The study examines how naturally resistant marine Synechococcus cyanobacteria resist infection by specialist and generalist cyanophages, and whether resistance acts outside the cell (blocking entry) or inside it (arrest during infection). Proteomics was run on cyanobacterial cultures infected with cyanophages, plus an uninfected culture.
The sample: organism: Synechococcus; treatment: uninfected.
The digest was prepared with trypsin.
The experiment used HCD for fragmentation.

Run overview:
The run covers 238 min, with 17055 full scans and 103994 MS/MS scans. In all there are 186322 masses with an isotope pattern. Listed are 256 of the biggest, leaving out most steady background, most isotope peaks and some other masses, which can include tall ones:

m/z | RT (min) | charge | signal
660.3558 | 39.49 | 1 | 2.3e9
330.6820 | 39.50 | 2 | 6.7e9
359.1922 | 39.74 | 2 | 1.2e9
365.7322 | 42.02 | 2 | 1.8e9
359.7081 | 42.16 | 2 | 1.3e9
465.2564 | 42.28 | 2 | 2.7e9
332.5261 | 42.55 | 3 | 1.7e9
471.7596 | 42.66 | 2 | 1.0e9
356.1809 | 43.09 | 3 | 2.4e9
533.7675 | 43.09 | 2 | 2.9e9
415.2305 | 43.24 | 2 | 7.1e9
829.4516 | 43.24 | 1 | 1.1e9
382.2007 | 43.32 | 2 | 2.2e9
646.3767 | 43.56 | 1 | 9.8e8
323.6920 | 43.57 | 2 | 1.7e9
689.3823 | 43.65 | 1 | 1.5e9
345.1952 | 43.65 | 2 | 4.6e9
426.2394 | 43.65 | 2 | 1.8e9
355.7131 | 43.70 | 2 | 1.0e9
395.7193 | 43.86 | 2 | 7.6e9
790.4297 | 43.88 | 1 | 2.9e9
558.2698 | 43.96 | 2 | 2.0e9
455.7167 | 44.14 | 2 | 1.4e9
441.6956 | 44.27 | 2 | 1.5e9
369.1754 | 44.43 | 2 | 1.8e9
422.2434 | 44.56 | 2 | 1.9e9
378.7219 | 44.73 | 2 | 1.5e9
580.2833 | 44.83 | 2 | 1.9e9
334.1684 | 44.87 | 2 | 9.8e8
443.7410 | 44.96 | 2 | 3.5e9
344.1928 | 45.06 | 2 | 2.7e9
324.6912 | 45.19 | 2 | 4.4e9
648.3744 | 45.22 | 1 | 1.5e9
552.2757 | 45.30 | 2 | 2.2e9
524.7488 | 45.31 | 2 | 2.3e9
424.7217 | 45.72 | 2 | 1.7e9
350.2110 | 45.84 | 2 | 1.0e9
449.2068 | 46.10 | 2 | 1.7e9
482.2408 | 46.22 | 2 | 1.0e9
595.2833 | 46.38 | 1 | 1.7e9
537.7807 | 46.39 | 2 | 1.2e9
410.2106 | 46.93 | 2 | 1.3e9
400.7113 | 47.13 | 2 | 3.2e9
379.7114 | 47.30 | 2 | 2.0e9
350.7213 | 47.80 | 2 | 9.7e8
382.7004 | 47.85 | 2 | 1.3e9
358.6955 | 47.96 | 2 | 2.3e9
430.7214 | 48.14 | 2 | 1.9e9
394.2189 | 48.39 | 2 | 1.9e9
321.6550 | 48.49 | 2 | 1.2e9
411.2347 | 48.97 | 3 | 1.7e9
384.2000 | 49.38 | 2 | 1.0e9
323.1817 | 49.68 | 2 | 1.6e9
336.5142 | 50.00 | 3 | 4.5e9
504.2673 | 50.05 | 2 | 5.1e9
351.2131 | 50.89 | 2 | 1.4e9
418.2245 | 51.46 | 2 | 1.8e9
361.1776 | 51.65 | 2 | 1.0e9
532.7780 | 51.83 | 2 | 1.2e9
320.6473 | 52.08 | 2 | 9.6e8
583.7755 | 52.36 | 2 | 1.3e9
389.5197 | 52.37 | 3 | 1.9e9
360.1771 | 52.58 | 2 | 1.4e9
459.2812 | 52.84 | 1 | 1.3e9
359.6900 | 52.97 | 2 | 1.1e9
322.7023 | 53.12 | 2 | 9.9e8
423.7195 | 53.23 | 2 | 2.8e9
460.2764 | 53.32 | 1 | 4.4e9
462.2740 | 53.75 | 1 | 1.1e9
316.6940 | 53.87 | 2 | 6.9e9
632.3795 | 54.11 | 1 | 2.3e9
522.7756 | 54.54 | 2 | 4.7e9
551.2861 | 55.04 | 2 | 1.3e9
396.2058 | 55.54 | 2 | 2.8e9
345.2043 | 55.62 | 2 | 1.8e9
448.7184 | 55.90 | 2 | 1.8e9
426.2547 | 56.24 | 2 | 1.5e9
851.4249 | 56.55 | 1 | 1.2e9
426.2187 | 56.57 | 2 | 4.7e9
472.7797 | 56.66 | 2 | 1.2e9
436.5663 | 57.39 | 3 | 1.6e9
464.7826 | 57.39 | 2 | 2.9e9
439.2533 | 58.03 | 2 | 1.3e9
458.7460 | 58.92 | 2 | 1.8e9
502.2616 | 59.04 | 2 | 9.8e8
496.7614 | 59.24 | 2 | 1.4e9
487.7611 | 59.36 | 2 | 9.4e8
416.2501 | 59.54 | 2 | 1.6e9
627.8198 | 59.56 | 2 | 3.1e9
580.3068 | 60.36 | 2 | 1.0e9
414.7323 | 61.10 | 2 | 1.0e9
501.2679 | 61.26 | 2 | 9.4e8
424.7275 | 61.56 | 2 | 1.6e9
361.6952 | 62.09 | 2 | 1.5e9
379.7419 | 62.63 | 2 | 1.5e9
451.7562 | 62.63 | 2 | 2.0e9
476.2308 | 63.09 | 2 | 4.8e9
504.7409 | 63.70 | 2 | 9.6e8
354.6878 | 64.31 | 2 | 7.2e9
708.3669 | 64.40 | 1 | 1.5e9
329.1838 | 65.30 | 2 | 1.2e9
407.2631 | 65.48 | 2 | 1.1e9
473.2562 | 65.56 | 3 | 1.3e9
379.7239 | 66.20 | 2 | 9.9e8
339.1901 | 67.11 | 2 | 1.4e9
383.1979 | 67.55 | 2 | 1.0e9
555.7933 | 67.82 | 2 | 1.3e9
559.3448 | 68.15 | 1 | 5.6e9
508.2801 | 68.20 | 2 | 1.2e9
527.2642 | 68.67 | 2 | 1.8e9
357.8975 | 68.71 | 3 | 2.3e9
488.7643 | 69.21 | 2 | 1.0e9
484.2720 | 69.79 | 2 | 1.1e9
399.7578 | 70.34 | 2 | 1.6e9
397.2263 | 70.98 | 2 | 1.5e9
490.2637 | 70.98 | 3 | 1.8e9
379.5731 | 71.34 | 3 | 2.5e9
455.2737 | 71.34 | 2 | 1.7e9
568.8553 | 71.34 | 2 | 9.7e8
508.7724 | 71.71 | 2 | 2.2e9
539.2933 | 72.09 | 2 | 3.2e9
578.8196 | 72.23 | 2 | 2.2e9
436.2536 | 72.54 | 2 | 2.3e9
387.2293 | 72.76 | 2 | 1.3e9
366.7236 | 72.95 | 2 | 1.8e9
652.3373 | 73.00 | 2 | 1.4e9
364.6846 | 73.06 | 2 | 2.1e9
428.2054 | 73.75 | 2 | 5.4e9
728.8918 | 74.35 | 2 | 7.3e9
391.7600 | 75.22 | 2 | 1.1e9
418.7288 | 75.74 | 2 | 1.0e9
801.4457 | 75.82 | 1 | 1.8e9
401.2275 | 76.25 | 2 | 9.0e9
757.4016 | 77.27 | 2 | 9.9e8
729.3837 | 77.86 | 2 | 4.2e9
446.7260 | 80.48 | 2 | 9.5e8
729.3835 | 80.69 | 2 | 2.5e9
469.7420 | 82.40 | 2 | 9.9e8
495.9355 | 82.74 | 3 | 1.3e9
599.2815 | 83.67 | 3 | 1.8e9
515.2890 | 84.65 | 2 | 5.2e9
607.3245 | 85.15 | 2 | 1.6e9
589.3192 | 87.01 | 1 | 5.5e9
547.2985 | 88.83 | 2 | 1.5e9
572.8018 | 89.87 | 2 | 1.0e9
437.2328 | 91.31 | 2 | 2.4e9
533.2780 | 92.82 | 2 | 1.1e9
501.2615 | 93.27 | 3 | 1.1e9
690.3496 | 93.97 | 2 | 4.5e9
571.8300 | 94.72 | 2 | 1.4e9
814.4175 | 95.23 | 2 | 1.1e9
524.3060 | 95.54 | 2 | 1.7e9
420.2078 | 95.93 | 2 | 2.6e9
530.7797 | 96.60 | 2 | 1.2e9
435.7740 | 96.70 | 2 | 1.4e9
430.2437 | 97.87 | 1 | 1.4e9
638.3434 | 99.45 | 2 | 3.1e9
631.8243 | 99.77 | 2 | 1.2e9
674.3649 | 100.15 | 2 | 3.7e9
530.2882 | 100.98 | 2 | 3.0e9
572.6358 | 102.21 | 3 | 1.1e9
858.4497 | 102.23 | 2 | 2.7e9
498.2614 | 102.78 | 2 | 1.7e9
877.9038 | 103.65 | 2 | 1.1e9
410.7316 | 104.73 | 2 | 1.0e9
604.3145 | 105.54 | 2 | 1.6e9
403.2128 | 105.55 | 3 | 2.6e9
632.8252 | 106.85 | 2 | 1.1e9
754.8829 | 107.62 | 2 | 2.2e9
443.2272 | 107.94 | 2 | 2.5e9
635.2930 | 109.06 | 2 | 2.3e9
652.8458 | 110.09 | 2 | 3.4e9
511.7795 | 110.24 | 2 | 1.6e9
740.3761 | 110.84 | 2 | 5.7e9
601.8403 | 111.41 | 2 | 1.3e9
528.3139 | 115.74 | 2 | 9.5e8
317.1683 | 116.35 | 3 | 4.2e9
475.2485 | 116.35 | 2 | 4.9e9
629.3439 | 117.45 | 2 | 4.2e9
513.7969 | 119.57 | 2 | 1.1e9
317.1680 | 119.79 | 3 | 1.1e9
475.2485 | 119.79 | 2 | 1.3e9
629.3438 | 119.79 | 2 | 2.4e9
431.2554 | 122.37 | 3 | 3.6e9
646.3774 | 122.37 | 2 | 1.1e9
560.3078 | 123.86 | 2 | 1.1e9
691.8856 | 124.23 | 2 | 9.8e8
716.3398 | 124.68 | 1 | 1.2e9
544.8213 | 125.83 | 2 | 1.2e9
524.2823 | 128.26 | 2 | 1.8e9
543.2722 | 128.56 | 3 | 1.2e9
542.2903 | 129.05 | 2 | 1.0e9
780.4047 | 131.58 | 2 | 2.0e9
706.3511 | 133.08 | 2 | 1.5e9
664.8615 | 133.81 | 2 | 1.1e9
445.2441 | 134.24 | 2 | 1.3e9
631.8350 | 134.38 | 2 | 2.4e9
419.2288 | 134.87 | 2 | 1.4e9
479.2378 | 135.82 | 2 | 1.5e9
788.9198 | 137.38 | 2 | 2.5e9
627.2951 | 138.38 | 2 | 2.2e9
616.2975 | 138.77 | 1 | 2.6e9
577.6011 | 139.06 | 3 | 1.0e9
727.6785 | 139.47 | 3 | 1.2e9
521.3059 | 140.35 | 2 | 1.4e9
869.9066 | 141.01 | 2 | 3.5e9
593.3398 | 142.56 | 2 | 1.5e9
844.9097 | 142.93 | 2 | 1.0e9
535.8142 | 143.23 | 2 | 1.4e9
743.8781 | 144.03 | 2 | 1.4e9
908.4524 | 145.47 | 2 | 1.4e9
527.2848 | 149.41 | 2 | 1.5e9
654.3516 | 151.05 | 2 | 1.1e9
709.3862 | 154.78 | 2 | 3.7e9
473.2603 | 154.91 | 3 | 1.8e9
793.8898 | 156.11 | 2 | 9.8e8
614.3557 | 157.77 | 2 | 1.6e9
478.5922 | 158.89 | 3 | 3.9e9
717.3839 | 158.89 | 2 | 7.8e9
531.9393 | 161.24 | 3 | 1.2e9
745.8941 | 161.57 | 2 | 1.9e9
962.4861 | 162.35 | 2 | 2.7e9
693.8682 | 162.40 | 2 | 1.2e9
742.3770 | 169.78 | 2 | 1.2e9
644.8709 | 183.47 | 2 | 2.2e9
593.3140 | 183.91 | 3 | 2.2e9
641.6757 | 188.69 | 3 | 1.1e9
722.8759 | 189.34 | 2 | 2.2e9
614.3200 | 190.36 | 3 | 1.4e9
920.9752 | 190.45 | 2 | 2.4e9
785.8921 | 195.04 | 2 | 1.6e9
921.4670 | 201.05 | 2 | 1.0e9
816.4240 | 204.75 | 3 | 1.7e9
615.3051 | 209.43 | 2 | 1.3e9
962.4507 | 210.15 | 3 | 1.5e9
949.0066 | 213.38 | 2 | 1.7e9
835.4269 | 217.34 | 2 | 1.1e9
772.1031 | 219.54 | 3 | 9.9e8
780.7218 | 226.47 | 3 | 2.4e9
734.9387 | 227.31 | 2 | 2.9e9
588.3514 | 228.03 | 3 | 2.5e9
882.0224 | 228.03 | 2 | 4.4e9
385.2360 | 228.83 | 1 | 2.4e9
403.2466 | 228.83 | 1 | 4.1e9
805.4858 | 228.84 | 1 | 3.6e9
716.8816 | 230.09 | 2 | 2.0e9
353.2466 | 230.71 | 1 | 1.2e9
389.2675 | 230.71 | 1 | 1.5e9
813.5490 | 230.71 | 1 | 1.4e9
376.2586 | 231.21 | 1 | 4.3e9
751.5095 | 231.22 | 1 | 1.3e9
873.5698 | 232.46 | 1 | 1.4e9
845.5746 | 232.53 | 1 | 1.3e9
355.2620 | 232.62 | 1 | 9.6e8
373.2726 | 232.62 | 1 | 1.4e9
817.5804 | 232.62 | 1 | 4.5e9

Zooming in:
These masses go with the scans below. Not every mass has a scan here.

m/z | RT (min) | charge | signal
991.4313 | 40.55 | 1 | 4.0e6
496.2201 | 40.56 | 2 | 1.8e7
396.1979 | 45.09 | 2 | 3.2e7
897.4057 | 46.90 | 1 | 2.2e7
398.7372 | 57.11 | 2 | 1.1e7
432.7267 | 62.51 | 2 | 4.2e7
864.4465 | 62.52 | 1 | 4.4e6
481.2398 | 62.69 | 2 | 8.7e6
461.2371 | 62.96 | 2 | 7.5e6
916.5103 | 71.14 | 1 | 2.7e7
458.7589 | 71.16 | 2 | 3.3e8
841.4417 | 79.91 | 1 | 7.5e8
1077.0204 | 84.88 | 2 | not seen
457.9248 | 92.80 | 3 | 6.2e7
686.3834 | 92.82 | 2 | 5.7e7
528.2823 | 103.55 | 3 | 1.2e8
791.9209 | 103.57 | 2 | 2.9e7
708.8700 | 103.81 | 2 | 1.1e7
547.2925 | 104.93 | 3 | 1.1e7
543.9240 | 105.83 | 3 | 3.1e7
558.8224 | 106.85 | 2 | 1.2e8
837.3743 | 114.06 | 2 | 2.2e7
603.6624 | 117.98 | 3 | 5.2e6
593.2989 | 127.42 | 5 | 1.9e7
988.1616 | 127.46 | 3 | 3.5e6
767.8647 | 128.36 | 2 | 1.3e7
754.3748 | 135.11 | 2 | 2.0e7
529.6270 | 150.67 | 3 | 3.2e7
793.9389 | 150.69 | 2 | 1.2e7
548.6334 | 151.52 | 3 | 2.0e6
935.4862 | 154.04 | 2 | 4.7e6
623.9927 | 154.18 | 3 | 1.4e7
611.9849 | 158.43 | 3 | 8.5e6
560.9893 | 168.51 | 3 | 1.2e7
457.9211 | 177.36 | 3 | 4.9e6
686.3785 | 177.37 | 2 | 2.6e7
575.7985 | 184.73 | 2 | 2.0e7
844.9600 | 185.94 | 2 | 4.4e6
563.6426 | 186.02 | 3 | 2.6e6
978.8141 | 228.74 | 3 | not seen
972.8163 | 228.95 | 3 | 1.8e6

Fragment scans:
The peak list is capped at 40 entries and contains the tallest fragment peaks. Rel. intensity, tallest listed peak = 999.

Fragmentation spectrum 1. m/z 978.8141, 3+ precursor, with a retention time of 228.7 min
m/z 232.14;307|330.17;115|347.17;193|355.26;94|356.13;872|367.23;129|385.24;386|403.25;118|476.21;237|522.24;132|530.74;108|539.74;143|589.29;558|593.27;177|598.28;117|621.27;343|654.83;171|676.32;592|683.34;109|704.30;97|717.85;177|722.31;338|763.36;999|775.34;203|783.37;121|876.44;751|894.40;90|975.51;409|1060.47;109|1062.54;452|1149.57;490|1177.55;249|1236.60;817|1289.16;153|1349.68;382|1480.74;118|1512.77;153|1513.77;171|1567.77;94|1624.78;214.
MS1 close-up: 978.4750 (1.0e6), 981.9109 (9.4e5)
First choice: Q(deam)PMPPATATTTVLGSMLSSSVLSSLEDGR
P(correct): 0.60
Other contenders: QPMPPATATTTVLGSMLSSSVLSSLEDGR as its M+1 isotope, 0.25
The 1 Da shift has two readings: isotope or deamidation.
Identified fragments under the best match: 232.14 = y2+, 330.17 = internal SLE, 347.17 = y3+, 476.21 = y4+, 676.32 = y6+, 763.36 = y7+, 876.44 = y8+, 975.51 = y9+, 1062.54 = y10+, 1149.57 = y11+, 1236.60 = y12+, 1289.16 = y26++, 1349.68 = y13+, 1480.74 = y14+, 1567.77 = y15+, 1624.78 = y16+

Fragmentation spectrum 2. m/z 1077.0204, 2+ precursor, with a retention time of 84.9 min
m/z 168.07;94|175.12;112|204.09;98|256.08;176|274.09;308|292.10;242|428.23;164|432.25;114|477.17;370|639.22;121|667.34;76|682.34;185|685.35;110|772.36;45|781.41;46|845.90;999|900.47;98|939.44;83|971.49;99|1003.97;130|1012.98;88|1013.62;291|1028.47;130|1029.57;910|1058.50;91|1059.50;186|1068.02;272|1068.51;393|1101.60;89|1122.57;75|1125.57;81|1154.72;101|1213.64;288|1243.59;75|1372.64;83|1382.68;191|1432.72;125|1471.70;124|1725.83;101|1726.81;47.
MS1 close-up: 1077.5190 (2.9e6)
First choice: (cam)-RVDEVNEESKEVSYGVEK
P(correct): 0.30
Other contenders: RVD(cam)EVNEESKEVSYGVEK, 0.05
Positional isomers that this scan does not fully resolve.
Identified fragments under the best match: 428.23 = b3+, 432.25 = y4+, 682.34 = y6+, 781.41 = y7+, 939.44 = b16++, 1003.97 = b17++, 1028.47 = b8+, 1068.02 = prec-H2O++, 1068.51 = prec-NH3++, 1125.57 = y10+, 1243.59 = b10+, 1372.64 = b11+, 1471.70 = b12+, 1725.83 = y15+

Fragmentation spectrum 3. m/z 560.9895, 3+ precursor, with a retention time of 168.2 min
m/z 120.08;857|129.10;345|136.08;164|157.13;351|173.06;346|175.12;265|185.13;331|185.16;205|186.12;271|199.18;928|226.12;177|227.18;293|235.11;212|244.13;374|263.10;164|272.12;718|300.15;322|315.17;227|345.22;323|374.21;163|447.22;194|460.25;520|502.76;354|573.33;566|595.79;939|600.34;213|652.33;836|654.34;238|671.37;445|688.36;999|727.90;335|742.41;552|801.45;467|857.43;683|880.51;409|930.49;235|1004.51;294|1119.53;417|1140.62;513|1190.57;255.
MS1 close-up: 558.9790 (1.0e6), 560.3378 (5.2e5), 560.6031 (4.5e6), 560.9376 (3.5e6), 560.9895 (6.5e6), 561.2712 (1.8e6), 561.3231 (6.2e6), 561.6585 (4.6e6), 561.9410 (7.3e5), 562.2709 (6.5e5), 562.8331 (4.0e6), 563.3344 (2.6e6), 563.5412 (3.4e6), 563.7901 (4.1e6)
First choice: LLGKEPLEIDLDVAR
P(correct): 0.99
Identified fragments: 175.12 = y1+, 199.18 = a2+, 227.18 = b2+, 315.17 = internal GKE, 345.22 = y3+, 460.25 = y4+, 573.33 = y5+, 688.36 = y6+, 727.90 = y13++, 801.45 = y7+, 880.51 = b8+, 930.49 = y8+, 1140.62 = y10+

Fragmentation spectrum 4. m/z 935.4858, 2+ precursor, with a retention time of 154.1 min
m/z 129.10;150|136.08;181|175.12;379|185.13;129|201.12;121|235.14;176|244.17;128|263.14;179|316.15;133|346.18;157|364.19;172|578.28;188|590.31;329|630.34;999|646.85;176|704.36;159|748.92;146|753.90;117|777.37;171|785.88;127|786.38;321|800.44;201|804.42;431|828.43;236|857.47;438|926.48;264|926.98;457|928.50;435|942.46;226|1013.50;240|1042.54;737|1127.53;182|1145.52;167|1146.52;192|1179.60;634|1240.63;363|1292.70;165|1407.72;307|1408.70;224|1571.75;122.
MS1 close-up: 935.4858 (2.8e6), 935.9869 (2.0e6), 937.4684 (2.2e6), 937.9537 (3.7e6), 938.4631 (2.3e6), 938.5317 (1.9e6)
First choice: YVTVDLHNAGGIPQVMR
P(correct): 0.99
Identified fragments: 136.08 = imm Y, 175.12 = y1+, 201.12 = internal VT, 235.14 = a2+, 263.14 = b2+, 316.15 = internal TVD, 346.18 = b3-H2O+, 364.19 = b3+, 578.28 = b5+, 590.31 = y11++, 630.34 = y5+, 646.85 = y12++, 704.36 = y13++, 753.90 = y14++, 800.44 = y7+, 804.42 = y15++, 828.43 = b7+, 857.47 = y8+, 926.48 = prec-H2O++, 926.98 = prec-NH3++, 928.50 = y9+, 942.46 = b8+, 1013.50 = b9+, 1042.54 = y10+, 1179.60 = y11+, 1240.63 = b12+, 1292.70 = y12+, 1407.72 = y13+

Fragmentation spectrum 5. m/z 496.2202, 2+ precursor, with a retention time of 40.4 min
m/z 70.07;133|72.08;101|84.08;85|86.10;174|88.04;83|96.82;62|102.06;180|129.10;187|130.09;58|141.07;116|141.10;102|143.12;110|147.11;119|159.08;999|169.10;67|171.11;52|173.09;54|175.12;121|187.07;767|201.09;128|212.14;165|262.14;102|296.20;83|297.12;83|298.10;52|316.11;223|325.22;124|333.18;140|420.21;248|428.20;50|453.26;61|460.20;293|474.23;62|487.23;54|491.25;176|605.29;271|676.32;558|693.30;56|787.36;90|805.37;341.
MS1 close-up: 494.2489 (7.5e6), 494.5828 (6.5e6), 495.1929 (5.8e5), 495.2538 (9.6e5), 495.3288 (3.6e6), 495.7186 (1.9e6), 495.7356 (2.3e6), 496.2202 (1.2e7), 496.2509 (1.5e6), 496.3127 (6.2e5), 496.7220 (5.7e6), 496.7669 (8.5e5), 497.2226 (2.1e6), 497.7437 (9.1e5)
First choice: DAEANASADK
P(correct): 0.99
Identified fragments: 84.08 = imm K-NH3, 88.04 = a1+, 102.06 = imm E, 129.10 = y1-H2O+, 130.09 = y1-NH3+, 147.11 = y1+, 159.08 = a2+, 173.09 = internal AE-CO, 187.07 = b2+, 201.09 = internal AE, 262.14 = y2+, 298.10 = b3-H2O+, 316.11 = b3+, 333.18 = y3+, 420.21 = y4+, 491.25 = y5+, 605.29 = y6+, 676.32 = y7+, 787.36 = y8-H2O+, 805.37 = y8+

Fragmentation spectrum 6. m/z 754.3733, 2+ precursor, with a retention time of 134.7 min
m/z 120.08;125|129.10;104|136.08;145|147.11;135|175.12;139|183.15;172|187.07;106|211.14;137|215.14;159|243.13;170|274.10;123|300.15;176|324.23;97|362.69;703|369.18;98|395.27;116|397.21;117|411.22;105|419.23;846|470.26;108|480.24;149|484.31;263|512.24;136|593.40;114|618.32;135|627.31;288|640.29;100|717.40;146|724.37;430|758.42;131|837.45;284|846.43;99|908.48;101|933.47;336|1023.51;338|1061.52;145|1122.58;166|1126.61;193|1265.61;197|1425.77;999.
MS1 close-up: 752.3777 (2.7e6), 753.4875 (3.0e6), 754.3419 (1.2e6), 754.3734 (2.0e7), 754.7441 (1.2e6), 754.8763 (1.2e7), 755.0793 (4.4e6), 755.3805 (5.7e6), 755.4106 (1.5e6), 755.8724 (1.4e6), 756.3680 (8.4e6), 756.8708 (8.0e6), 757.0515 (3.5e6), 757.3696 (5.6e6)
First choice: LEGFQSEVEQVSR
P(correct): 0.99
Identified fragments: 120.08 = imm F, 175.12 = y1+, 215.14 = a2+, 243.13 = b2+, 300.15 = b3+, 618.32 = y5+, 717.40 = y6+, 846.43 = y7+, 933.47 = y8+, 1061.52 = y9+, 1265.61 = y11+

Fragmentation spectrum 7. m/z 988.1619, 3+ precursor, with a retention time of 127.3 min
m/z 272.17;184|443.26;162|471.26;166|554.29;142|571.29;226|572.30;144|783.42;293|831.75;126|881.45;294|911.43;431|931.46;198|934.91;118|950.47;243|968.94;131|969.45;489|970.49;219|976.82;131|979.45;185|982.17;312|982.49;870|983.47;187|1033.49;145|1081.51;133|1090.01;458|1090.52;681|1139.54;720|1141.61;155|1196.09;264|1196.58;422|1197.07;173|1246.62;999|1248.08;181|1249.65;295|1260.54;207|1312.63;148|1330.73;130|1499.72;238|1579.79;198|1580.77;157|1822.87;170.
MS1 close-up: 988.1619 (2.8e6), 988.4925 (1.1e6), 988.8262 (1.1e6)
First choice: IGSNVTIVNKDHVEEADRSDQGFYIR
P(correct): 0.90
Identified fragments: 443.26 = a5+, 471.26 = b5+, 554.29 = b6-H2O+, 571.29 = y9++, 572.30 = b6+, 783.42 = y6+, 911.43 = y15++, 931.46 = y24+++, 950.47 = y25+++, 968.94 = y16++, 982.17 = prec-H2O+++, 982.49 = prec-NH3+++, 1090.01 = y18++, 1090.52 = y18++ M+1, 1139.54 = y19++, 1141.61 = b11+, 1196.09 = y20++, 1196.58 = y20++ M+1, 1246.62 = y21++, 1248.08 = b23-NH3++

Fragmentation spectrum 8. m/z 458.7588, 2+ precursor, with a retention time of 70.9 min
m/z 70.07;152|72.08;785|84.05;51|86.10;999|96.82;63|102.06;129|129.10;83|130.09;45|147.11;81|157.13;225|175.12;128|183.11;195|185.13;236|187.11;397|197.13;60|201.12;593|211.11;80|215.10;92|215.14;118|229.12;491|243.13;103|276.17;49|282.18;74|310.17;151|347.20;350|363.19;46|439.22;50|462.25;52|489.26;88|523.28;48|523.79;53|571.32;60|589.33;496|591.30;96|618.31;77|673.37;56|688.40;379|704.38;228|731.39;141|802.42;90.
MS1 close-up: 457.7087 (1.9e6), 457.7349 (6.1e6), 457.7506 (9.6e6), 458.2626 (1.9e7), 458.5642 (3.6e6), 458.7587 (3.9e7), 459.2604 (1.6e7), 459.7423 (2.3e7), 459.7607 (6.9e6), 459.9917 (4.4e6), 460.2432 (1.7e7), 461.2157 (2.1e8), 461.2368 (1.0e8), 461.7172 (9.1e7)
First choice: EVVEIATR
P(correct): 0.99
Identified fragments: 72.08 = imm V, 84.05 = imm E-H2O, 86.10 = imm L/I, 102.06 = a1+, 157.13 = internal IA-CO, 175.12 = y1+, 185.13 = internal IA, 201.12 = a2+, 211.11 = b2-H2O+, 215.14 = internal EI-CO, 229.12 = b2+, 243.13 = internal EI, 276.17 = y2+, 310.17 = b3-H2O+, 347.20 = y3+, 439.22 = b4-H2O+, 571.32 = y5-H2O+, 589.33 = y5+, 688.40 = y6+

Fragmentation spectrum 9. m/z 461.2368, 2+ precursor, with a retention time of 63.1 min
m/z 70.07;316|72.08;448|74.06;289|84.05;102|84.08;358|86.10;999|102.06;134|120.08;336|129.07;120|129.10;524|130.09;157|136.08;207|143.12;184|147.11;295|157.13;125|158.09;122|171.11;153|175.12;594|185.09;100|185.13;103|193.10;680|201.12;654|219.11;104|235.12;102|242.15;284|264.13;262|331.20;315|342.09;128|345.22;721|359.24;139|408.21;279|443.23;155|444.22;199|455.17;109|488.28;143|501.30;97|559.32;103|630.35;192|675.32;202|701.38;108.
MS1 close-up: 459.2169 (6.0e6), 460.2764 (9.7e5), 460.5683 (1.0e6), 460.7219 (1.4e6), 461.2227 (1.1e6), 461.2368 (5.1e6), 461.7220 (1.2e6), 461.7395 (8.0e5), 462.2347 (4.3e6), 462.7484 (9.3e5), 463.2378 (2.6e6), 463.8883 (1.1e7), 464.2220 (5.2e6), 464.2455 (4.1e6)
First choice: (cam)-YAEGLPSK
P(correct): 0.90
Identified fragments: 70.07 = imm P, 84.05 = imm E-H2O, 84.08 = imm K-NH3, 86.10 = imm L/I, 102.06 = imm E, 129.10 = y1-H2O+, 130.09 = y1-NH3+, 136.08 = imm Y, 147.11 = y1+, 193.10 = a1+, 242.15 = y5-H2O++, 264.13 = a2+, 331.20 = y3+, 501.30 = y5+, 630.35 = y6+, 701.38 = y7+

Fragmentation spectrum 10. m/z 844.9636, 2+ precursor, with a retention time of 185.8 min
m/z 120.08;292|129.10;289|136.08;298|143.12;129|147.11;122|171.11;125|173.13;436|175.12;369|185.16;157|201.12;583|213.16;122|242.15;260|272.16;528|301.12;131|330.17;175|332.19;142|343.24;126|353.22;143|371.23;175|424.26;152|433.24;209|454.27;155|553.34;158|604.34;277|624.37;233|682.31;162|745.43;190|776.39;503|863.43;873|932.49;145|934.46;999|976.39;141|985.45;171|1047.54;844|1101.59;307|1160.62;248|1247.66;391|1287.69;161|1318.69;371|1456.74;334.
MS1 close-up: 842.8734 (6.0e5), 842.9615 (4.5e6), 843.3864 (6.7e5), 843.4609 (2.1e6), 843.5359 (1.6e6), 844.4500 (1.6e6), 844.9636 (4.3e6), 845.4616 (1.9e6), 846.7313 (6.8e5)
First choice: SLAVASLLASGDSTLQR
P(correct): 0.99
Identified fragments: 143.12 = internal AV-CO, 171.11 = internal AV, 173.13 = a2+, 175.12 = y1+, 201.12 = b2+, 242.15 = internal LQ, 272.16 = b3+, 343.24 = a4+, 353.22 = b4-H2O+, 371.23 = b4+, 424.26 = b5-H2O+, 604.34 = y5+, 624.37 = b7-H2O+, 776.39 = y7+, 863.43 = y8+, 934.46 = y9+, 1047.54 = y10+, 1160.62 = y11+, 1247.66 = y12+, 1318.69 = y13+

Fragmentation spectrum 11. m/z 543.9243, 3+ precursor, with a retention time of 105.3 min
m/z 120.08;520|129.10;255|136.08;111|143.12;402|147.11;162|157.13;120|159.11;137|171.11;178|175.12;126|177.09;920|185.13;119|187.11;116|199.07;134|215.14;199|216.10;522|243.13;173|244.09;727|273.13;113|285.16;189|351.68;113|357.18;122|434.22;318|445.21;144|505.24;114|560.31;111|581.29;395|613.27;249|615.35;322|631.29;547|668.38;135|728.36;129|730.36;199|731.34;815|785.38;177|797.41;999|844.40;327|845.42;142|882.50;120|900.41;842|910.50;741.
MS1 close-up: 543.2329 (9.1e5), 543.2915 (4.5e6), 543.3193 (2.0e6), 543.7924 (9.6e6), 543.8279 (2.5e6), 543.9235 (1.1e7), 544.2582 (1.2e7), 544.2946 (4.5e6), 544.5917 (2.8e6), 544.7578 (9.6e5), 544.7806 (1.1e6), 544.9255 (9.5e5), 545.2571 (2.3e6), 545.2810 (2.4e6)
First choice: KPGTC(cam)SVN(deam)GFFGTEK
P(correct): 0.90
Identified fragments: 120.08 = imm F, 129.10 = y1-H2O+, 147.11 = y1+, 434.22 = y4+, 581.29 = y5+, 613.27 = b6-H2O+, 631.29 = b6+, 728.36 = y6+, 730.36 = b7+, 785.38 = y7+, 900.41 = y8+

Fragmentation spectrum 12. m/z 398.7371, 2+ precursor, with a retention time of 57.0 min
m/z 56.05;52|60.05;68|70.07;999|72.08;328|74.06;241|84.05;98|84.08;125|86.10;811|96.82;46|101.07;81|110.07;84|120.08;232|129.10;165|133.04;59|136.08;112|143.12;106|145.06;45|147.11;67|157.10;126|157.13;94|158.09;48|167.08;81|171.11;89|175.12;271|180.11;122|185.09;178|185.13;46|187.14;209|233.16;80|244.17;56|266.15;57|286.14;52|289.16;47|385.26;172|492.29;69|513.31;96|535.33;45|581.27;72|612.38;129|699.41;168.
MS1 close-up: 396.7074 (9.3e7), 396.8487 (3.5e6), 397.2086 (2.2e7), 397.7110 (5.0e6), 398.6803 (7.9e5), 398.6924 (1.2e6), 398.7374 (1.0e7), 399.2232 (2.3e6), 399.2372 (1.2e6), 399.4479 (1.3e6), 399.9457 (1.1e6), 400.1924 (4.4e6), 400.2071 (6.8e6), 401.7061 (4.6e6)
First choice: PSVQPLR
P(correct): 0.99
Identified fragments: 60.05 = imm S, 70.07 = imm P, 72.08 = imm V, 84.05 = imm Q-NH3, 86.10 = imm L/I, 101.07 = imm Q, 157.10 = a2+, 158.09 = y1-NH3+, 167.08 = b2-H2O+, 175.12 = y1+, 185.09 = b2+, 266.15 = b3-H2O+, 385.26 = y3+, 513.31 = y4+, 612.38 = y5+, 699.41 = y6+

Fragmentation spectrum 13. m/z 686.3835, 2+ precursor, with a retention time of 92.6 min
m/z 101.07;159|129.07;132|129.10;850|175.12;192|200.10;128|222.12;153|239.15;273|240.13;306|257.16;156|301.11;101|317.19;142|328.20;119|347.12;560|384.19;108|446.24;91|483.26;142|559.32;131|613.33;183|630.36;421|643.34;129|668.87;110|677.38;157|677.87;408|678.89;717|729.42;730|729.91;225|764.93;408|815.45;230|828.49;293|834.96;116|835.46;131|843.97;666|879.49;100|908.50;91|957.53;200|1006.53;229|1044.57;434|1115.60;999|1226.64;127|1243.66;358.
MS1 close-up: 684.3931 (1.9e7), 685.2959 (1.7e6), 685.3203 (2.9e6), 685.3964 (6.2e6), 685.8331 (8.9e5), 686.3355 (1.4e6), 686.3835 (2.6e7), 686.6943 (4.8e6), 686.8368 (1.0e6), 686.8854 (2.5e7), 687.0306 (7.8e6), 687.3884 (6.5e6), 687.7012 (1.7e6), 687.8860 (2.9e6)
First choice: KQASEVVALEAAR
P(correct): 0.99
Identified fragments: 101.07 = imm Q, 175.12 = y1+, 200.10 = internal QA, 239.15 = b2-H2O+, 240.13 = b2-NH3+, 257.16 = b2+, 317.19 = y3+, 328.20 = b3+, 446.24 = y4+, 559.32 = y5+, 613.33 = y6-NH3+, 630.36 = y6+, 643.34 = b6+, 677.38 = prec-H2O++, 677.87 = prec-NH3++, 729.42 = y7+, 828.49 = y8+, 957.53 = y9+, 1044.57 = y10+, 1115.60 = y11+, 1226.64 = y12-NH3+, 1243.66 = y12+

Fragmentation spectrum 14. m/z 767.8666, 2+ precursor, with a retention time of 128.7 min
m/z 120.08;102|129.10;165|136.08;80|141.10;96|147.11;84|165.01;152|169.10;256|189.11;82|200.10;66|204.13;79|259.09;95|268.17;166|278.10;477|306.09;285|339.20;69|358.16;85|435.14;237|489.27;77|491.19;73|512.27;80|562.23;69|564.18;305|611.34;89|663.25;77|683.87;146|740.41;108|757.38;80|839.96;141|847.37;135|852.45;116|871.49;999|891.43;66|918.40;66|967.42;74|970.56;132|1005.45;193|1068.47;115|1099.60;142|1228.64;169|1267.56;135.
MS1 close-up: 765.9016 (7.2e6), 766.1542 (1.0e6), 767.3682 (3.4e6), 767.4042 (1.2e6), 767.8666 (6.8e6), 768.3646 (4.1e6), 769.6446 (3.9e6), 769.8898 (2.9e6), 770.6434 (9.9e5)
First choice: PAVAQTSEWADMTK
P(correct): 0.90
Identified fragments: 129.10 = y1-H2O+, 141.10 = a2+, 147.11 = y1+, 169.10 = b2+, 268.17 = b3+, 339.20 = b4+, 967.42 = y8+, 1068.47 = y9+, 1267.56 = y11+

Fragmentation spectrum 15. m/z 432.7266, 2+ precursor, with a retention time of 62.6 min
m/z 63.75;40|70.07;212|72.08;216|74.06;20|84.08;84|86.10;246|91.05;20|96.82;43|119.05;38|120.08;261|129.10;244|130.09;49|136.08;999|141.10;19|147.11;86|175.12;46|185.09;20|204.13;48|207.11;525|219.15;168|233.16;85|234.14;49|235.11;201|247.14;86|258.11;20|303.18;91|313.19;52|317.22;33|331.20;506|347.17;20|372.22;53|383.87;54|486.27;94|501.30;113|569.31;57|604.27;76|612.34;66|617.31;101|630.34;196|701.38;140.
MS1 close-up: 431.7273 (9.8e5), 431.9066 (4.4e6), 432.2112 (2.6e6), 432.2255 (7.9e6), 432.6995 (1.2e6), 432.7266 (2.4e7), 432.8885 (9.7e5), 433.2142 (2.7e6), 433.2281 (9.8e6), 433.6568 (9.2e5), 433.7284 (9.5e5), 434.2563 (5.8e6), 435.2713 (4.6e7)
Against scan 9, the neutral mass is about 57.02 Da lighter. Recurring here: that scan's y1+, y3+, y5+, y6+ and y7+.
First choice: YAEGLPSK
P(correct): 0.99
Identified fragments: 70.07 = imm P, 84.08 = imm K-NH3, 86.10 = imm L/I, 129.10 = y1-H2O+, 130.09 = y1-NH3+, 136.08 = imm Y, 147.11 = y1+, 185.09 = internal PS, 207.11 = a2+, 234.14 = y2+, 235.11 = b2+, 258.11 = internal AEG, 313.19 = y3-H2O+, 331.20 = y3+, 501.30 = y5+, 612.34 = y6-H2O+, 630.34 = y6+, 701.38 = y7+

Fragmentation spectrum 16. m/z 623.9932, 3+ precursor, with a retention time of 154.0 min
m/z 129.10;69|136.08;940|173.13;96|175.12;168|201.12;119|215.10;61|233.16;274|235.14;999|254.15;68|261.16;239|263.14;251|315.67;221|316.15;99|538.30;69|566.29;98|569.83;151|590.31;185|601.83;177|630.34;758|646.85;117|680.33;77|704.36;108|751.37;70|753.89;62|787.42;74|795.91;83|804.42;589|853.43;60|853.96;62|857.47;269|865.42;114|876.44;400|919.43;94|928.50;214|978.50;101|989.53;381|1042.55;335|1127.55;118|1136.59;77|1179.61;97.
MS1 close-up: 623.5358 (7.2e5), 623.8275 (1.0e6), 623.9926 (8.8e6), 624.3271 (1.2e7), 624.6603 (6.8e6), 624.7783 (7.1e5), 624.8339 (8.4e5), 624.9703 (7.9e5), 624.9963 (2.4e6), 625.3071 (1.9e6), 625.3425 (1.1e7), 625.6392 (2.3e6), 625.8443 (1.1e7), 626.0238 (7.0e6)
Same neutral mass as scan 4, in a different charge state and at about the same time. The peaks in common include scan 4's y9+, y10+, y11+, y11++, y12++, y13++, y14++ and y15++.
First choice: YVTVDLHNAGGIPQVMR
P(correct): 0.99
Identified fragments: 136.08 = imm Y, 173.13 = internal VT-CO, 175.12 = y1+, 201.12 = internal VT, 215.10 = internal VD, 235.14 = a2+, 263.14 = b2+, 315.67 = y5++, 590.31 = y11++, 630.34 = y5+, 646.85 = y12++, 704.36 = y13++, 753.89 = y14++, 795.91 = y15-NH3++, 804.42 = y15++, 853.96 = y16++, 857.47 = y8+, 928.50 = y9+, 1042.55 = y10+, 1127.55 = b11+, 1179.61 = y11+

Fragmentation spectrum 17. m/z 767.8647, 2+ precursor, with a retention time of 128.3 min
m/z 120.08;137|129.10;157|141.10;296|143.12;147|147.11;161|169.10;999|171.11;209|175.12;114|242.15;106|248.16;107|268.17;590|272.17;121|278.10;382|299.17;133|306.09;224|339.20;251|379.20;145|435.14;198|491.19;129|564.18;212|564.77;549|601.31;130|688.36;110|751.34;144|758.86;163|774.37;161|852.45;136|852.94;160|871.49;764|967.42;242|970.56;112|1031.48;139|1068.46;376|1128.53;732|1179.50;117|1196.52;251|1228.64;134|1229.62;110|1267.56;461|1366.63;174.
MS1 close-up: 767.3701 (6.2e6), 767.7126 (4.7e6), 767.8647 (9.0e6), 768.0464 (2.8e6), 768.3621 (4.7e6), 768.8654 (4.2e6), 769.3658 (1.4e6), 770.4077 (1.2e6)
Same precursor as scan 14 and at about the same time. Shared peaks include scan 14's b2+, b3+, b4+, y1+, y8+, y9+ and y11+.
First choice: PAVAQTSEWADMTK
P(correct): 0.99
Identified fragments: 129.10 = y1-H2O+, 141.10 = a2+, 143.12 = internal AV-CO, 147.11 = y1+, 169.10 = b2+, 171.11 = internal AV, 242.15 = internal AVA, 248.16 = y2+, 268.17 = b3+, 299.17 = internal VAQ, 339.20 = b4+, 379.20 = y3+, 751.34 = y6+, 758.86 = prec-H2O++, 967.42 = y8+, 1068.46 = y9+, 1179.50 = y10-NH3+, 1196.52 = y10+, 1267.56 = y11+, 1366.63 = y12+

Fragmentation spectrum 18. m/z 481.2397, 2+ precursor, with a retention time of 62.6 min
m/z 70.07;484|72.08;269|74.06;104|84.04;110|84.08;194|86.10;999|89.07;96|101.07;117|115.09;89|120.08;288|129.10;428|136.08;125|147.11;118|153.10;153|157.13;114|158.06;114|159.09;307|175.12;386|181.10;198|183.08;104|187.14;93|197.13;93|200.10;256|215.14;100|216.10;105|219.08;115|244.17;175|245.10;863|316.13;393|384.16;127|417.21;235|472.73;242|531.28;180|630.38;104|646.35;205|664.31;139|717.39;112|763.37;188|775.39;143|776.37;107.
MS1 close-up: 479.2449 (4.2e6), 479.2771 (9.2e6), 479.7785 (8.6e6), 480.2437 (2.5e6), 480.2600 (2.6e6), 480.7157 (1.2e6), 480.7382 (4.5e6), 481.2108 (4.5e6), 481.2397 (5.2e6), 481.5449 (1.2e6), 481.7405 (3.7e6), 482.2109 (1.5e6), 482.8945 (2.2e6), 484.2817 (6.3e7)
First choice: WEDKLDR
P(correct): 0.90
Identified fragments: 84.04 = imm E-H2O, 84.08 = imm K-NH3, 86.10 = imm L/I, 159.09 = imm W, 175.12 = y1+, 316.13 = b2+, 472.73 = prec-NH3++, 646.35 = y5+, 775.39 = y6+

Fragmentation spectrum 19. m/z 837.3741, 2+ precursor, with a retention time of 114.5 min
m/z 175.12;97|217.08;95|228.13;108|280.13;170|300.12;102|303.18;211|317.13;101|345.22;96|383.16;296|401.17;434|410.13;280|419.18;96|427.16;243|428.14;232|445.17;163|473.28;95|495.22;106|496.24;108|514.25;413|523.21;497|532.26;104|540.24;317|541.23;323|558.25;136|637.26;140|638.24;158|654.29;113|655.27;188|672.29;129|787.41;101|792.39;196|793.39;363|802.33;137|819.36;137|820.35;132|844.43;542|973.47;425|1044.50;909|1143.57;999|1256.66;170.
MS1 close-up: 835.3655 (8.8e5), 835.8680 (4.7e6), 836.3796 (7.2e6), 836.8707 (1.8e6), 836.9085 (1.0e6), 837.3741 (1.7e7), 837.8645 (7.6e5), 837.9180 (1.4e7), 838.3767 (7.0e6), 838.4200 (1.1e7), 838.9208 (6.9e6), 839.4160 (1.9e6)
First choice: unassigned

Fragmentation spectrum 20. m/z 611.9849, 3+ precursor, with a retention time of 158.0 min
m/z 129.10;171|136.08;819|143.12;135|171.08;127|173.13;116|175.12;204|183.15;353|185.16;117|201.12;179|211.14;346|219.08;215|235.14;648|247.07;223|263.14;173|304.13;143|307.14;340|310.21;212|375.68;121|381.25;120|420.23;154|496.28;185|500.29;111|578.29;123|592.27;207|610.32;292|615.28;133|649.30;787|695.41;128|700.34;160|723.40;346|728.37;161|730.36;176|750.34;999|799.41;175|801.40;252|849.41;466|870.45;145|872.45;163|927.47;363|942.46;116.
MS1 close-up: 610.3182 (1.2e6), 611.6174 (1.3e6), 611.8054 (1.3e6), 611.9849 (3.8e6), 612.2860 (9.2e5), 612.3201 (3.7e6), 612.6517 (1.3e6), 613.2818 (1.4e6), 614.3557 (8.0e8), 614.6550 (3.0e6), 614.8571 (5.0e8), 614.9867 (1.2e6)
First choice: YVPIVADGGIVTGGDIC(cam)K
P(correct): 0.90
Identified fragments: 129.10 = y1-H2O+, 136.08 = imm Y, 173.13 = internal VT-CO, 183.15 = internal PI-CO, 201.12 = internal VT, 211.14 = internal PI, 235.14 = a2+, 263.14 = b2+, 307.14 = y2+, 310.21 = internal VPI, 375.68 = y7++, 381.25 = internal PIVA, 420.23 = y3+, 496.28 = internal PIVAD, 592.27 = y5+, 649.30 = y6+, 750.34 = y7+, 849.41 = y8+, 872.45 = b9+

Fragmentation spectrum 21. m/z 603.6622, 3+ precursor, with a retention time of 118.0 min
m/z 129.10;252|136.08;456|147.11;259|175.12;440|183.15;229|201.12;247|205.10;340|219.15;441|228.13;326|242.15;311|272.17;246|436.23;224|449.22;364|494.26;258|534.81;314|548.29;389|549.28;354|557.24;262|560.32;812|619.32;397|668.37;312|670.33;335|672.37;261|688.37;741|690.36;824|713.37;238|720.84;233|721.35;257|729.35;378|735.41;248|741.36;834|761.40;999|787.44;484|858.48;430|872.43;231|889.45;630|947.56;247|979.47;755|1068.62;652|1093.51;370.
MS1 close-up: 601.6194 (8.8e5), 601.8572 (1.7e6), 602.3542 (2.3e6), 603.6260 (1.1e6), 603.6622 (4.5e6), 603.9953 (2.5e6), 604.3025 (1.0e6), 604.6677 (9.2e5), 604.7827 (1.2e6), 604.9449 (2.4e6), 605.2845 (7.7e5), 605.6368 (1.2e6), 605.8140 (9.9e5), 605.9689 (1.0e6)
First choice: GRDGGNLAPLAVQGQSLR
P(correct): 0.99
Identified fragments: 175.12 = y1+, 534.81 = y10++, 557.24 = b6+, 560.32 = y5+, 670.33 = b7+, 688.37 = y6+, 713.37 = a8+, 741.36 = b8+, 761.40 = b16++, 787.44 = y7+, 858.48 = y8+, 1068.62 = y10+
Further peaks fit a co-eluting peptide: GFIQAAAVAC(cam)AK, charge 2, m/z 603.82; its peaks: 147.11 = y1+, 205.10 = b2+, 449.22 = y4+, 548.29 = y5+, 619.32 = y6+, 690.36 = y7+, 889.45 = y9+

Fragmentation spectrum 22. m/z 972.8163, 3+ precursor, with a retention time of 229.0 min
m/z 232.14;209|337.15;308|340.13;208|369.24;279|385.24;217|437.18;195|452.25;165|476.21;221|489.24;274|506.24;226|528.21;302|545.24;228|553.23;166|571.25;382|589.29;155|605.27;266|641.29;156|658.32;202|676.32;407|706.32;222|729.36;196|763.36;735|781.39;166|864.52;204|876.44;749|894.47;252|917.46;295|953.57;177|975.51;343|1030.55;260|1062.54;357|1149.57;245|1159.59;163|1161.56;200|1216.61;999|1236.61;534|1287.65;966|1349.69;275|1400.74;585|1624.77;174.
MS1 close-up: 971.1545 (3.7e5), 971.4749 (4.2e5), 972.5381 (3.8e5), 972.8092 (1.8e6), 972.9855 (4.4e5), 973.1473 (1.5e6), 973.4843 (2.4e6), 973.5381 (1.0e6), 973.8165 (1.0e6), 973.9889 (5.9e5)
First choice: (pyro)-QPMPPATATTTVLGSMLSSSVLSSLEDGR
P(correct): 0.99
Identified fragments: 232.14 = y2+, 340.13 = b3+, 437.18 = b4+, 476.21 = y4+, 589.29 = y5+, 605.27 = b6+, 676.32 = y6+, 706.32 = b7+, 763.36 = y7+, 876.44 = y8+, 975.51 = y9+, 1062.54 = y10+, 1149.57 = y11+, 1161.56 = b12-H2O+, 1236.61 = y12+, 1624.77 = y16+

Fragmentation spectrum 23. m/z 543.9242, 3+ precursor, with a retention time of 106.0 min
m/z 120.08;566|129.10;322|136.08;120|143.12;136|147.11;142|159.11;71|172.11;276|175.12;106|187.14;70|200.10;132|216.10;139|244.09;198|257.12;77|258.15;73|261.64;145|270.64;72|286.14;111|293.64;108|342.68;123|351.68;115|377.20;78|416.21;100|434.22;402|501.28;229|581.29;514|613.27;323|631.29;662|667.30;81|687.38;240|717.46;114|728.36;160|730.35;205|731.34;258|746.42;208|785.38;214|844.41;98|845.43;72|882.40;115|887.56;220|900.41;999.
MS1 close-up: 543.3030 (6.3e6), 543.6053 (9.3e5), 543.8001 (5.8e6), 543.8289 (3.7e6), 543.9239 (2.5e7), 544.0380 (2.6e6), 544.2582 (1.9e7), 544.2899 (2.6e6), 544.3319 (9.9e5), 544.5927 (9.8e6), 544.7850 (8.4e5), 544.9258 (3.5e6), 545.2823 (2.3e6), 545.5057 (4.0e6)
The same precursor as scan 11. The peaks in common include that scan's b6+, b7+, y1+, y4+, y5+, y6+, y7+ and y8+.
First choice: KPGTC(cam)SVN(deam)GFFGTEK
P(correct): 0.99
Identified fragments: 120.08 = imm F, 129.10 = y1-H2O+, 147.11 = y1+, 258.15 = y2-H2O+, 377.20 = y3+, 416.21 = y4-H2O+, 434.22 = y4+, 581.29 = y5+, 613.27 = b6-H2O+, 631.29 = b6+, 728.36 = y6+, 730.35 = b7+, 785.38 = y7+, 882.40 = y8-H2O+, 900.41 = y8+

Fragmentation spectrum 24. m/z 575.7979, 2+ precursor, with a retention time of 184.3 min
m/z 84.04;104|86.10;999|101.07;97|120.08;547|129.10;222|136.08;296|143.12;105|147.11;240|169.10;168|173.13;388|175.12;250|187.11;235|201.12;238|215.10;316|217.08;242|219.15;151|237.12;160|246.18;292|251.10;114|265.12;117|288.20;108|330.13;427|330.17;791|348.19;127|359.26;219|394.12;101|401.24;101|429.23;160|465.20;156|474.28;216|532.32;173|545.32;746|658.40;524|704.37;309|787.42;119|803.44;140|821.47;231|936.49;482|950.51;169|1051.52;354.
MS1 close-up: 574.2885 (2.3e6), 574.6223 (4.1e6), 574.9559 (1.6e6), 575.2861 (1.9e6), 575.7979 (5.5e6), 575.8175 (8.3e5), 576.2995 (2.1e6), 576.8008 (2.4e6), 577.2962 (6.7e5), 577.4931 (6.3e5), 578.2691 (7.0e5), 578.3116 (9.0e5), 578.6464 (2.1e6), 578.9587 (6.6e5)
First choice: VDDYIAWLR
P(correct): 0.99
Identified fragments: 86.10 = imm L/I, 136.08 = imm Y, 175.12 = y1+, 187.11 = a2+, 215.10 = b2+, 288.20 = y2+, 330.13 = b3+, 348.19 = internal YIA, 394.12 = internal DDY, 474.28 = y3+, 545.32 = y4+, 658.40 = y5+, 821.47 = y6+, 936.49 = y7+, 1051.52 = y8+

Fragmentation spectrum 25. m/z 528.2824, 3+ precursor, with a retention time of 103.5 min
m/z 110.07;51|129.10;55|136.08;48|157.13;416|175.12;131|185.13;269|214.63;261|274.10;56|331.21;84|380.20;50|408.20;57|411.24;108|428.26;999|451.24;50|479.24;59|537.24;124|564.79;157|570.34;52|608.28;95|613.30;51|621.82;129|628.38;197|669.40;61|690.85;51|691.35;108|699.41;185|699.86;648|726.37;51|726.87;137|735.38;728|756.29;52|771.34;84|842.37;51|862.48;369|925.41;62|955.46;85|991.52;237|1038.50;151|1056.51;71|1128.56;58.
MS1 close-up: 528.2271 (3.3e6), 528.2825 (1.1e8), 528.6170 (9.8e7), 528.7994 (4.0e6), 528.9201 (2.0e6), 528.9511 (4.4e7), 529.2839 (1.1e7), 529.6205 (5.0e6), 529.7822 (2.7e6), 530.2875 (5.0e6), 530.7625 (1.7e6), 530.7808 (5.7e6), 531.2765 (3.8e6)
First choice: IAGVNHEYATVPGVR
P(correct): 0.99
Identified fragments: 110.07 = imm H, 136.08 = imm Y, 157.13 = a2+, 175.12 = y1+, 185.13 = b2+, 214.63 = y4++, 331.21 = y3+, 408.20 = internal GVNH, 411.24 = y4-NH3+, 428.26 = y4+, 564.79 = y10++, 613.30 = y11-NH3++, 621.82 = y11++, 628.38 = y6+, 690.85 = y13-H2O++, 691.35 = y13-NH3++, 699.41 = y7+, 699.86 = y13++, 726.37 = y14-H2O++, 726.87 = y14-NH3++, 735.38 = y14++, 862.48 = y8+, 955.46 = b9+, 991.52 = y9+, 1038.50 = b10-H2O+, 1056.51 = b10+

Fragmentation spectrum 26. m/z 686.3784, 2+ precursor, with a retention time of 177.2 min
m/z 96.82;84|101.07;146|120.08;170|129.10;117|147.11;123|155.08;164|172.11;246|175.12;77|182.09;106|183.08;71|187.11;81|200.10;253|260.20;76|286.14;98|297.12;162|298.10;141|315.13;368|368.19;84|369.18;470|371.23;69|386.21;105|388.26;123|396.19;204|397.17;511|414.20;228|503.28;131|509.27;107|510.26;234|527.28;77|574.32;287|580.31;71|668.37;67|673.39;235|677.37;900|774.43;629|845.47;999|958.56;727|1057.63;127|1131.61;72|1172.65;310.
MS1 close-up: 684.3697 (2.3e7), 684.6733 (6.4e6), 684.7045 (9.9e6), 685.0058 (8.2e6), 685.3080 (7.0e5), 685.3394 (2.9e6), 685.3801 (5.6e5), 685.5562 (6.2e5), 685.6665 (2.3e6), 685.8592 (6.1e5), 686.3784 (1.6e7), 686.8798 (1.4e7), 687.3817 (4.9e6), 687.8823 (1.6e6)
First choice: QADVLATVADQLK
P(correct): 0.99
Identified fragments: 101.07 = a1+, 129.10 = y1-H2O+, 147.11 = y1+, 172.11 = a2+, 182.09 = b2-H2O+, 183.08 = b2-NH3+, 200.10 = b2+, 260.20 = y2+, 286.14 = internal ADV, 297.12 = b3-H2O+, 298.10 = b3-NH3+, 315.13 = b3+, 371.23 = y3-NH3+, 386.21 = a4+, 388.26 = y3+, 396.19 = b4-H2O+, 397.17 = b4-NH3+, 414.20 = b4+, 503.28 = y4+, 509.27 = b5-H2O+, 510.26 = b5-NH3+, 527.28 = b5+, 574.32 = y5+, 580.31 = b6-H2O+, 673.39 = y6+, 677.37 = prec-H2O++, 774.43 = y7+, 845.47 = y8+, 958.56 = y9+, 1057.63 = y10+, 1172.65 = y11+

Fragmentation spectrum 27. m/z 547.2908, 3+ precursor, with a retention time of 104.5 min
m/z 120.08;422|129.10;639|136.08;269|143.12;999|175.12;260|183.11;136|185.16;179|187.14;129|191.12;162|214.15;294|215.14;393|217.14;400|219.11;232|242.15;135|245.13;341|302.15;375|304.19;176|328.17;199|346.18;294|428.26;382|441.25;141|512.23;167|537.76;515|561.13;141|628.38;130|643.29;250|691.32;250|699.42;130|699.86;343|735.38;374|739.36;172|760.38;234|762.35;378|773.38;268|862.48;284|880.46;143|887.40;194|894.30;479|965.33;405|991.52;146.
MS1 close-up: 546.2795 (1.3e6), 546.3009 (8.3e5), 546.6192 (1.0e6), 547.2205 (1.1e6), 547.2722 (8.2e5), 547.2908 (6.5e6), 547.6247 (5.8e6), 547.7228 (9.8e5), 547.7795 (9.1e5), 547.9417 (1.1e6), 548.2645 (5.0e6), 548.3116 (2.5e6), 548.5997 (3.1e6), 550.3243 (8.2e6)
Against scan 25, this peptide measures about 57.03 Da heavier. Recurring here: scan 25's y1+, y4+, y6+, y7+, y8+, y9+, y13++ and y14++. Shifted by that mass: that scan's b2+ to 242.15.
First choice: (cam)-IAGVNHEYATVPGVR
P(correct): 0.85
Identified fragments: 136.08 = imm Y, 143.12 = a1+, 175.12 = y1+, 214.15 = a2+, 242.15 = b2+, 428.26 = y4+, 628.38 = y6+, 699.42 = y7+, 699.86 = y13++, 735.38 = y14++, 862.48 = y8+, 991.52 = y9+

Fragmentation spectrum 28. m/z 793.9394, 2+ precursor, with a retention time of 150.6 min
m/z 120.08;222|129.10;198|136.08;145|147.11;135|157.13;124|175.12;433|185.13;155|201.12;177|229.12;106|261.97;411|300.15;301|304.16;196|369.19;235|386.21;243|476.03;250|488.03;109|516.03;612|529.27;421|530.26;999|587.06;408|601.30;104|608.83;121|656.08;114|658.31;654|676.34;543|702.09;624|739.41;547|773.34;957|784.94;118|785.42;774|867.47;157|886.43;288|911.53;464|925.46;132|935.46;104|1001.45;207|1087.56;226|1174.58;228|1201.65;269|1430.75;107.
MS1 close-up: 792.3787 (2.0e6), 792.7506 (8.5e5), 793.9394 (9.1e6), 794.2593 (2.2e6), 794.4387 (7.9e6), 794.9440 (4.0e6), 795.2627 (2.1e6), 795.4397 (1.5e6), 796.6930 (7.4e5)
First choice: RAYGIDEIALVPGGR
P(correct): 0.90
Identified fragments: 136.08 = imm Y, 175.12 = y1+, 369.19 = y4-NH3+, 386.21 = y4+, 676.34 = b6+, 784.94 = prec-H2O++, 785.42 = prec-NH3++, 911.53 = y9+, 1201.65 = b11+, 1430.75 = y14+
Further peaks fit a co-eluting peptide: ALDLSGYQPIPEAGR, charge 2, m/z 793.91; its peaks: 185.13 = b2+, 300.15 = b3+, 529.27 = y5+, 739.41 = y7+, 867.47 = y8+, 1087.56 = y10+, 1174.58 = y11+

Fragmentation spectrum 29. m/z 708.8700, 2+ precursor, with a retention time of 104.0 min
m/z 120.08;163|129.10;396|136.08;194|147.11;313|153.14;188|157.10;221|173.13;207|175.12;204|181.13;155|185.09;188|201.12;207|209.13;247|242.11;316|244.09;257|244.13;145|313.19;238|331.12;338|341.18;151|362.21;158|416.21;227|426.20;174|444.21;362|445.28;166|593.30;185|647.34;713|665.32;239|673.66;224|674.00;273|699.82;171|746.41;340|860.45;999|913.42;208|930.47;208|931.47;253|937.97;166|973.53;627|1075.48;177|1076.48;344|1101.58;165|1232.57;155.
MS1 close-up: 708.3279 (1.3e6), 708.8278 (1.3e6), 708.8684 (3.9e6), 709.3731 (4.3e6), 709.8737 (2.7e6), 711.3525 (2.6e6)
First choice: LSDGAINVSDAQVK
P(correct): 0.99
Identified fragments: 129.10 = y1-H2O+, 147.11 = y1+, 173.13 = a2+, 201.12 = b2+, 244.09 = internal DGA, 331.12 = internal SDGA, 416.21 = a5+, 426.20 = b5-H2O+, 444.21 = b5+, 445.28 = y4+, 647.34 = y6+, 746.41 = y7+, 860.45 = y8+, 973.53 = y9+, 1101.58 = y11+

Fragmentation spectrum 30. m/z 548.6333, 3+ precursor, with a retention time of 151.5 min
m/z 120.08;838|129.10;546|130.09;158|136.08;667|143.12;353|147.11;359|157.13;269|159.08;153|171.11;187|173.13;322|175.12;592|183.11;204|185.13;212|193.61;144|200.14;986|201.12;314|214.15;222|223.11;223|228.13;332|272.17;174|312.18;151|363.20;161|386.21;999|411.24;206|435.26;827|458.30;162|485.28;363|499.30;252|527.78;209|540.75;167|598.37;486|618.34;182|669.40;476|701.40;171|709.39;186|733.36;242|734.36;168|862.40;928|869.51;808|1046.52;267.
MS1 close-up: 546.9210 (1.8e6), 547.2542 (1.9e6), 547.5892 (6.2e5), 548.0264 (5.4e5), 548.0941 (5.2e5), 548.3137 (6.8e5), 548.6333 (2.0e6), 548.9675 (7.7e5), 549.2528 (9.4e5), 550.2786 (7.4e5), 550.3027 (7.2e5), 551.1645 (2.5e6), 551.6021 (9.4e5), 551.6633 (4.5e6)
Against scan 28, the neutral mass is about 57.01 Da heavier. Shared peaks include scan 28's y1+ and y4+. Moved by the same mass: that scan's b6+ to 733.36.
First choice: (cam)-RAYGIDEIALVPGGR
P(correct): 0.55
Identified fragments: 136.08 = imm Y, 175.12 = y1+, 193.61 = y4++, 386.21 = y4+, 485.28 = y5+, 598.37 = y6+, 618.34 = b5+, 669.40 = y7+, 733.36 = b6+, 862.40 = b7+, 1046.52 = b9+

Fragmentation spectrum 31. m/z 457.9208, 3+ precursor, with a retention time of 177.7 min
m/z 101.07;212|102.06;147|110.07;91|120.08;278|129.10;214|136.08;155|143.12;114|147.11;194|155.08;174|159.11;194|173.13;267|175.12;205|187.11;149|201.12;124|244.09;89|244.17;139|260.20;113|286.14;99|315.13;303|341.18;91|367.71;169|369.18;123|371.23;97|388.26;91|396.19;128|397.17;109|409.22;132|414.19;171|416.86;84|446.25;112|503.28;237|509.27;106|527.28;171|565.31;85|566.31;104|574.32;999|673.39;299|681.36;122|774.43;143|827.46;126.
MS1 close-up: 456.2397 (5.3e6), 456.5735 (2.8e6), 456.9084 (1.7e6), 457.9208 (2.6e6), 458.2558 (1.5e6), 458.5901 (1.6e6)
The same neutral mass as scan 26, in a different charge state and at about the same time. The peaks in common include scan 26's b5+, y1+, y2+, y3+, y4+, y5+, y6+ and y7+.
First choice: QADVLATVADQLK
P(correct): 0.99
Identified fragments: 101.07 = a1+, 129.10 = y1-H2O+, 147.11 = y1+, 173.13 = internal TV-CO, 201.12 = internal TV, 244.09 = internal DQ, 260.20 = y2+, 286.14 = internal ADV, 315.13 = b3+, 371.23 = y3-NH3+, 388.26 = y3+, 396.19 = b4-H2O+, 397.17 = b4-NH3+, 503.28 = y4+, 509.27 = b5-H2O+, 527.28 = b5+, 574.32 = y5+, 673.39 = y6+, 681.36 = b7-H2O+, 774.43 = y7+, 827.46 = y8-H2O+

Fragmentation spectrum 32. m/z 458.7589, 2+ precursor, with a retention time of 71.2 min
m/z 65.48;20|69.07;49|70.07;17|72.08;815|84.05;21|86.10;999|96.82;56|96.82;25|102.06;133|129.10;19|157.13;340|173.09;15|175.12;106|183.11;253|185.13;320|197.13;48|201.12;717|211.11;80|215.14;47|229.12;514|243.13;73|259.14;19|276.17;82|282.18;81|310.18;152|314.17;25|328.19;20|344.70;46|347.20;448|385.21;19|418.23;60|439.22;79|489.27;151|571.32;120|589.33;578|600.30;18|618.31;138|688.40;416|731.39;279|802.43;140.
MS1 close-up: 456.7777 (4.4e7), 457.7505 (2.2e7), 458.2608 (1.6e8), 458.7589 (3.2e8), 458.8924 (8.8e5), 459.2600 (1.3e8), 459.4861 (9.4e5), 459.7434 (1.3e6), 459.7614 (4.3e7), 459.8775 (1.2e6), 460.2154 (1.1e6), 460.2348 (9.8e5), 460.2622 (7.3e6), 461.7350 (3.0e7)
The same precursor as scan 8 and at about the same time. Shared peaks include that scan's b2+, y1+, y2+, y3+, y5+ and y6+.
First choice: EVVEIATR
P(correct): 0.98
Identified fragments: 72.08 = imm V, 84.05 = imm E-H2O, 86.10 = imm L/I, 102.06 = a1+, 157.13 = internal IA-CO, 173.09 = internal AT, 175.12 = y1+, 185.13 = internal IA, 201.12 = a2+, 211.11 = b2-H2O+, 215.14 = internal EI-CO, 229.12 = b2+, 243.13 = internal EI, 259.14 = y2-NH3+, 276.17 = y2+, 310.18 = b3-H2O+, 314.17 = internal EIA, 328.19 = b3+, 344.70 = y6++, 347.20 = y3+, 439.22 = b4-H2O+, 571.32 = y5-H2O+, 589.33 = y5+, 688.40 = y6+

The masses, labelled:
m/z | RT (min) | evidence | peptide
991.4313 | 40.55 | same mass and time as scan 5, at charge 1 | DAEANASADK
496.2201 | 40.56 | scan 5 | DAEANASADK
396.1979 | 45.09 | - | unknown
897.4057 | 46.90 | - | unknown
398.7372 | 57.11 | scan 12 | PSVQPLR
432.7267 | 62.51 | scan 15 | YAEGLPSK
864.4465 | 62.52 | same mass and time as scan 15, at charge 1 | YAEGLPSK
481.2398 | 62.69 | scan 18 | WEDKLDR
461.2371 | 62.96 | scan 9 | (cam)-YAEGLPSK
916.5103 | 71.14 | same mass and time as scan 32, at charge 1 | EVVEIATR
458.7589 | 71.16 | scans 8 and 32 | EVVEIATR
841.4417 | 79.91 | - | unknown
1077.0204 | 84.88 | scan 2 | (cam)-RVDEVNEESKEVSYGVEK (only a guess)
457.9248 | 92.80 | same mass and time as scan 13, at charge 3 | KQASEVVALEAAR
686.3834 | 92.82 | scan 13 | KQASEVVALEAAR
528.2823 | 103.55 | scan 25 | IAGVNHEYATVPGVR
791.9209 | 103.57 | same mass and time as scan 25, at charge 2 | IAGVNHEYATVPGVR
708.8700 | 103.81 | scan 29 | LSDGAINVSDAQVK
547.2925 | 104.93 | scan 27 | (cam)-IAGVNHEYATVPGVR
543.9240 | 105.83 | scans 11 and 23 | KPGTC(cam)SVN(deam)GFFGTEK
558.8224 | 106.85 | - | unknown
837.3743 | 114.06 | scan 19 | unknown
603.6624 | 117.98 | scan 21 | GRDGGNLAPLAVQGQSLR
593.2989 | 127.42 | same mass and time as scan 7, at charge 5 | IGSNVTIVNKDHVEEADRSDQGFYIR
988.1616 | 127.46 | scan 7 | IGSNVTIVNKDHVEEADRSDQGFYIR
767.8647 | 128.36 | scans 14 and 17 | PAVAQTSEWADMTK
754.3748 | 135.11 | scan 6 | LEGFQSEVEQVSR
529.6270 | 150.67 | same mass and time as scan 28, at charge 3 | RAYGIDEIALVPGGR
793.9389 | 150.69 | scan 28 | RAYGIDEIALVPGGR
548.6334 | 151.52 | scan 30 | (cam)-RAYGIDEIALVPGGR (uncertain)
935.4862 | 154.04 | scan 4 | YVTVDLHNAGGIPQVMR
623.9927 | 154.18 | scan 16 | YVTVDLHNAGGIPQVMR
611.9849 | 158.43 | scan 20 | YVPIVADGGIVTGGDIC(cam)K
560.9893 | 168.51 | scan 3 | LLGKEPLEIDLDVAR
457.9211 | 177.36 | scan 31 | QADVLATVADQLK
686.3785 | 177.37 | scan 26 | QADVLATVADQLK
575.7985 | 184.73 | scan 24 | VDDYIAWLR
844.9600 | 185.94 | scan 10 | SLAVASLLASGDSTLQR
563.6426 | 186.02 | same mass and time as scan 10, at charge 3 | SLAVASLLASGDSTLQR
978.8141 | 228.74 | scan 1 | Q(deam)PMPPATATTTVLGSMLSSSVLSSLEDGR (uncertain)
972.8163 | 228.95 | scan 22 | (pyro)-QPMPPATATTTVLGSMLSSSVLSSLEDGR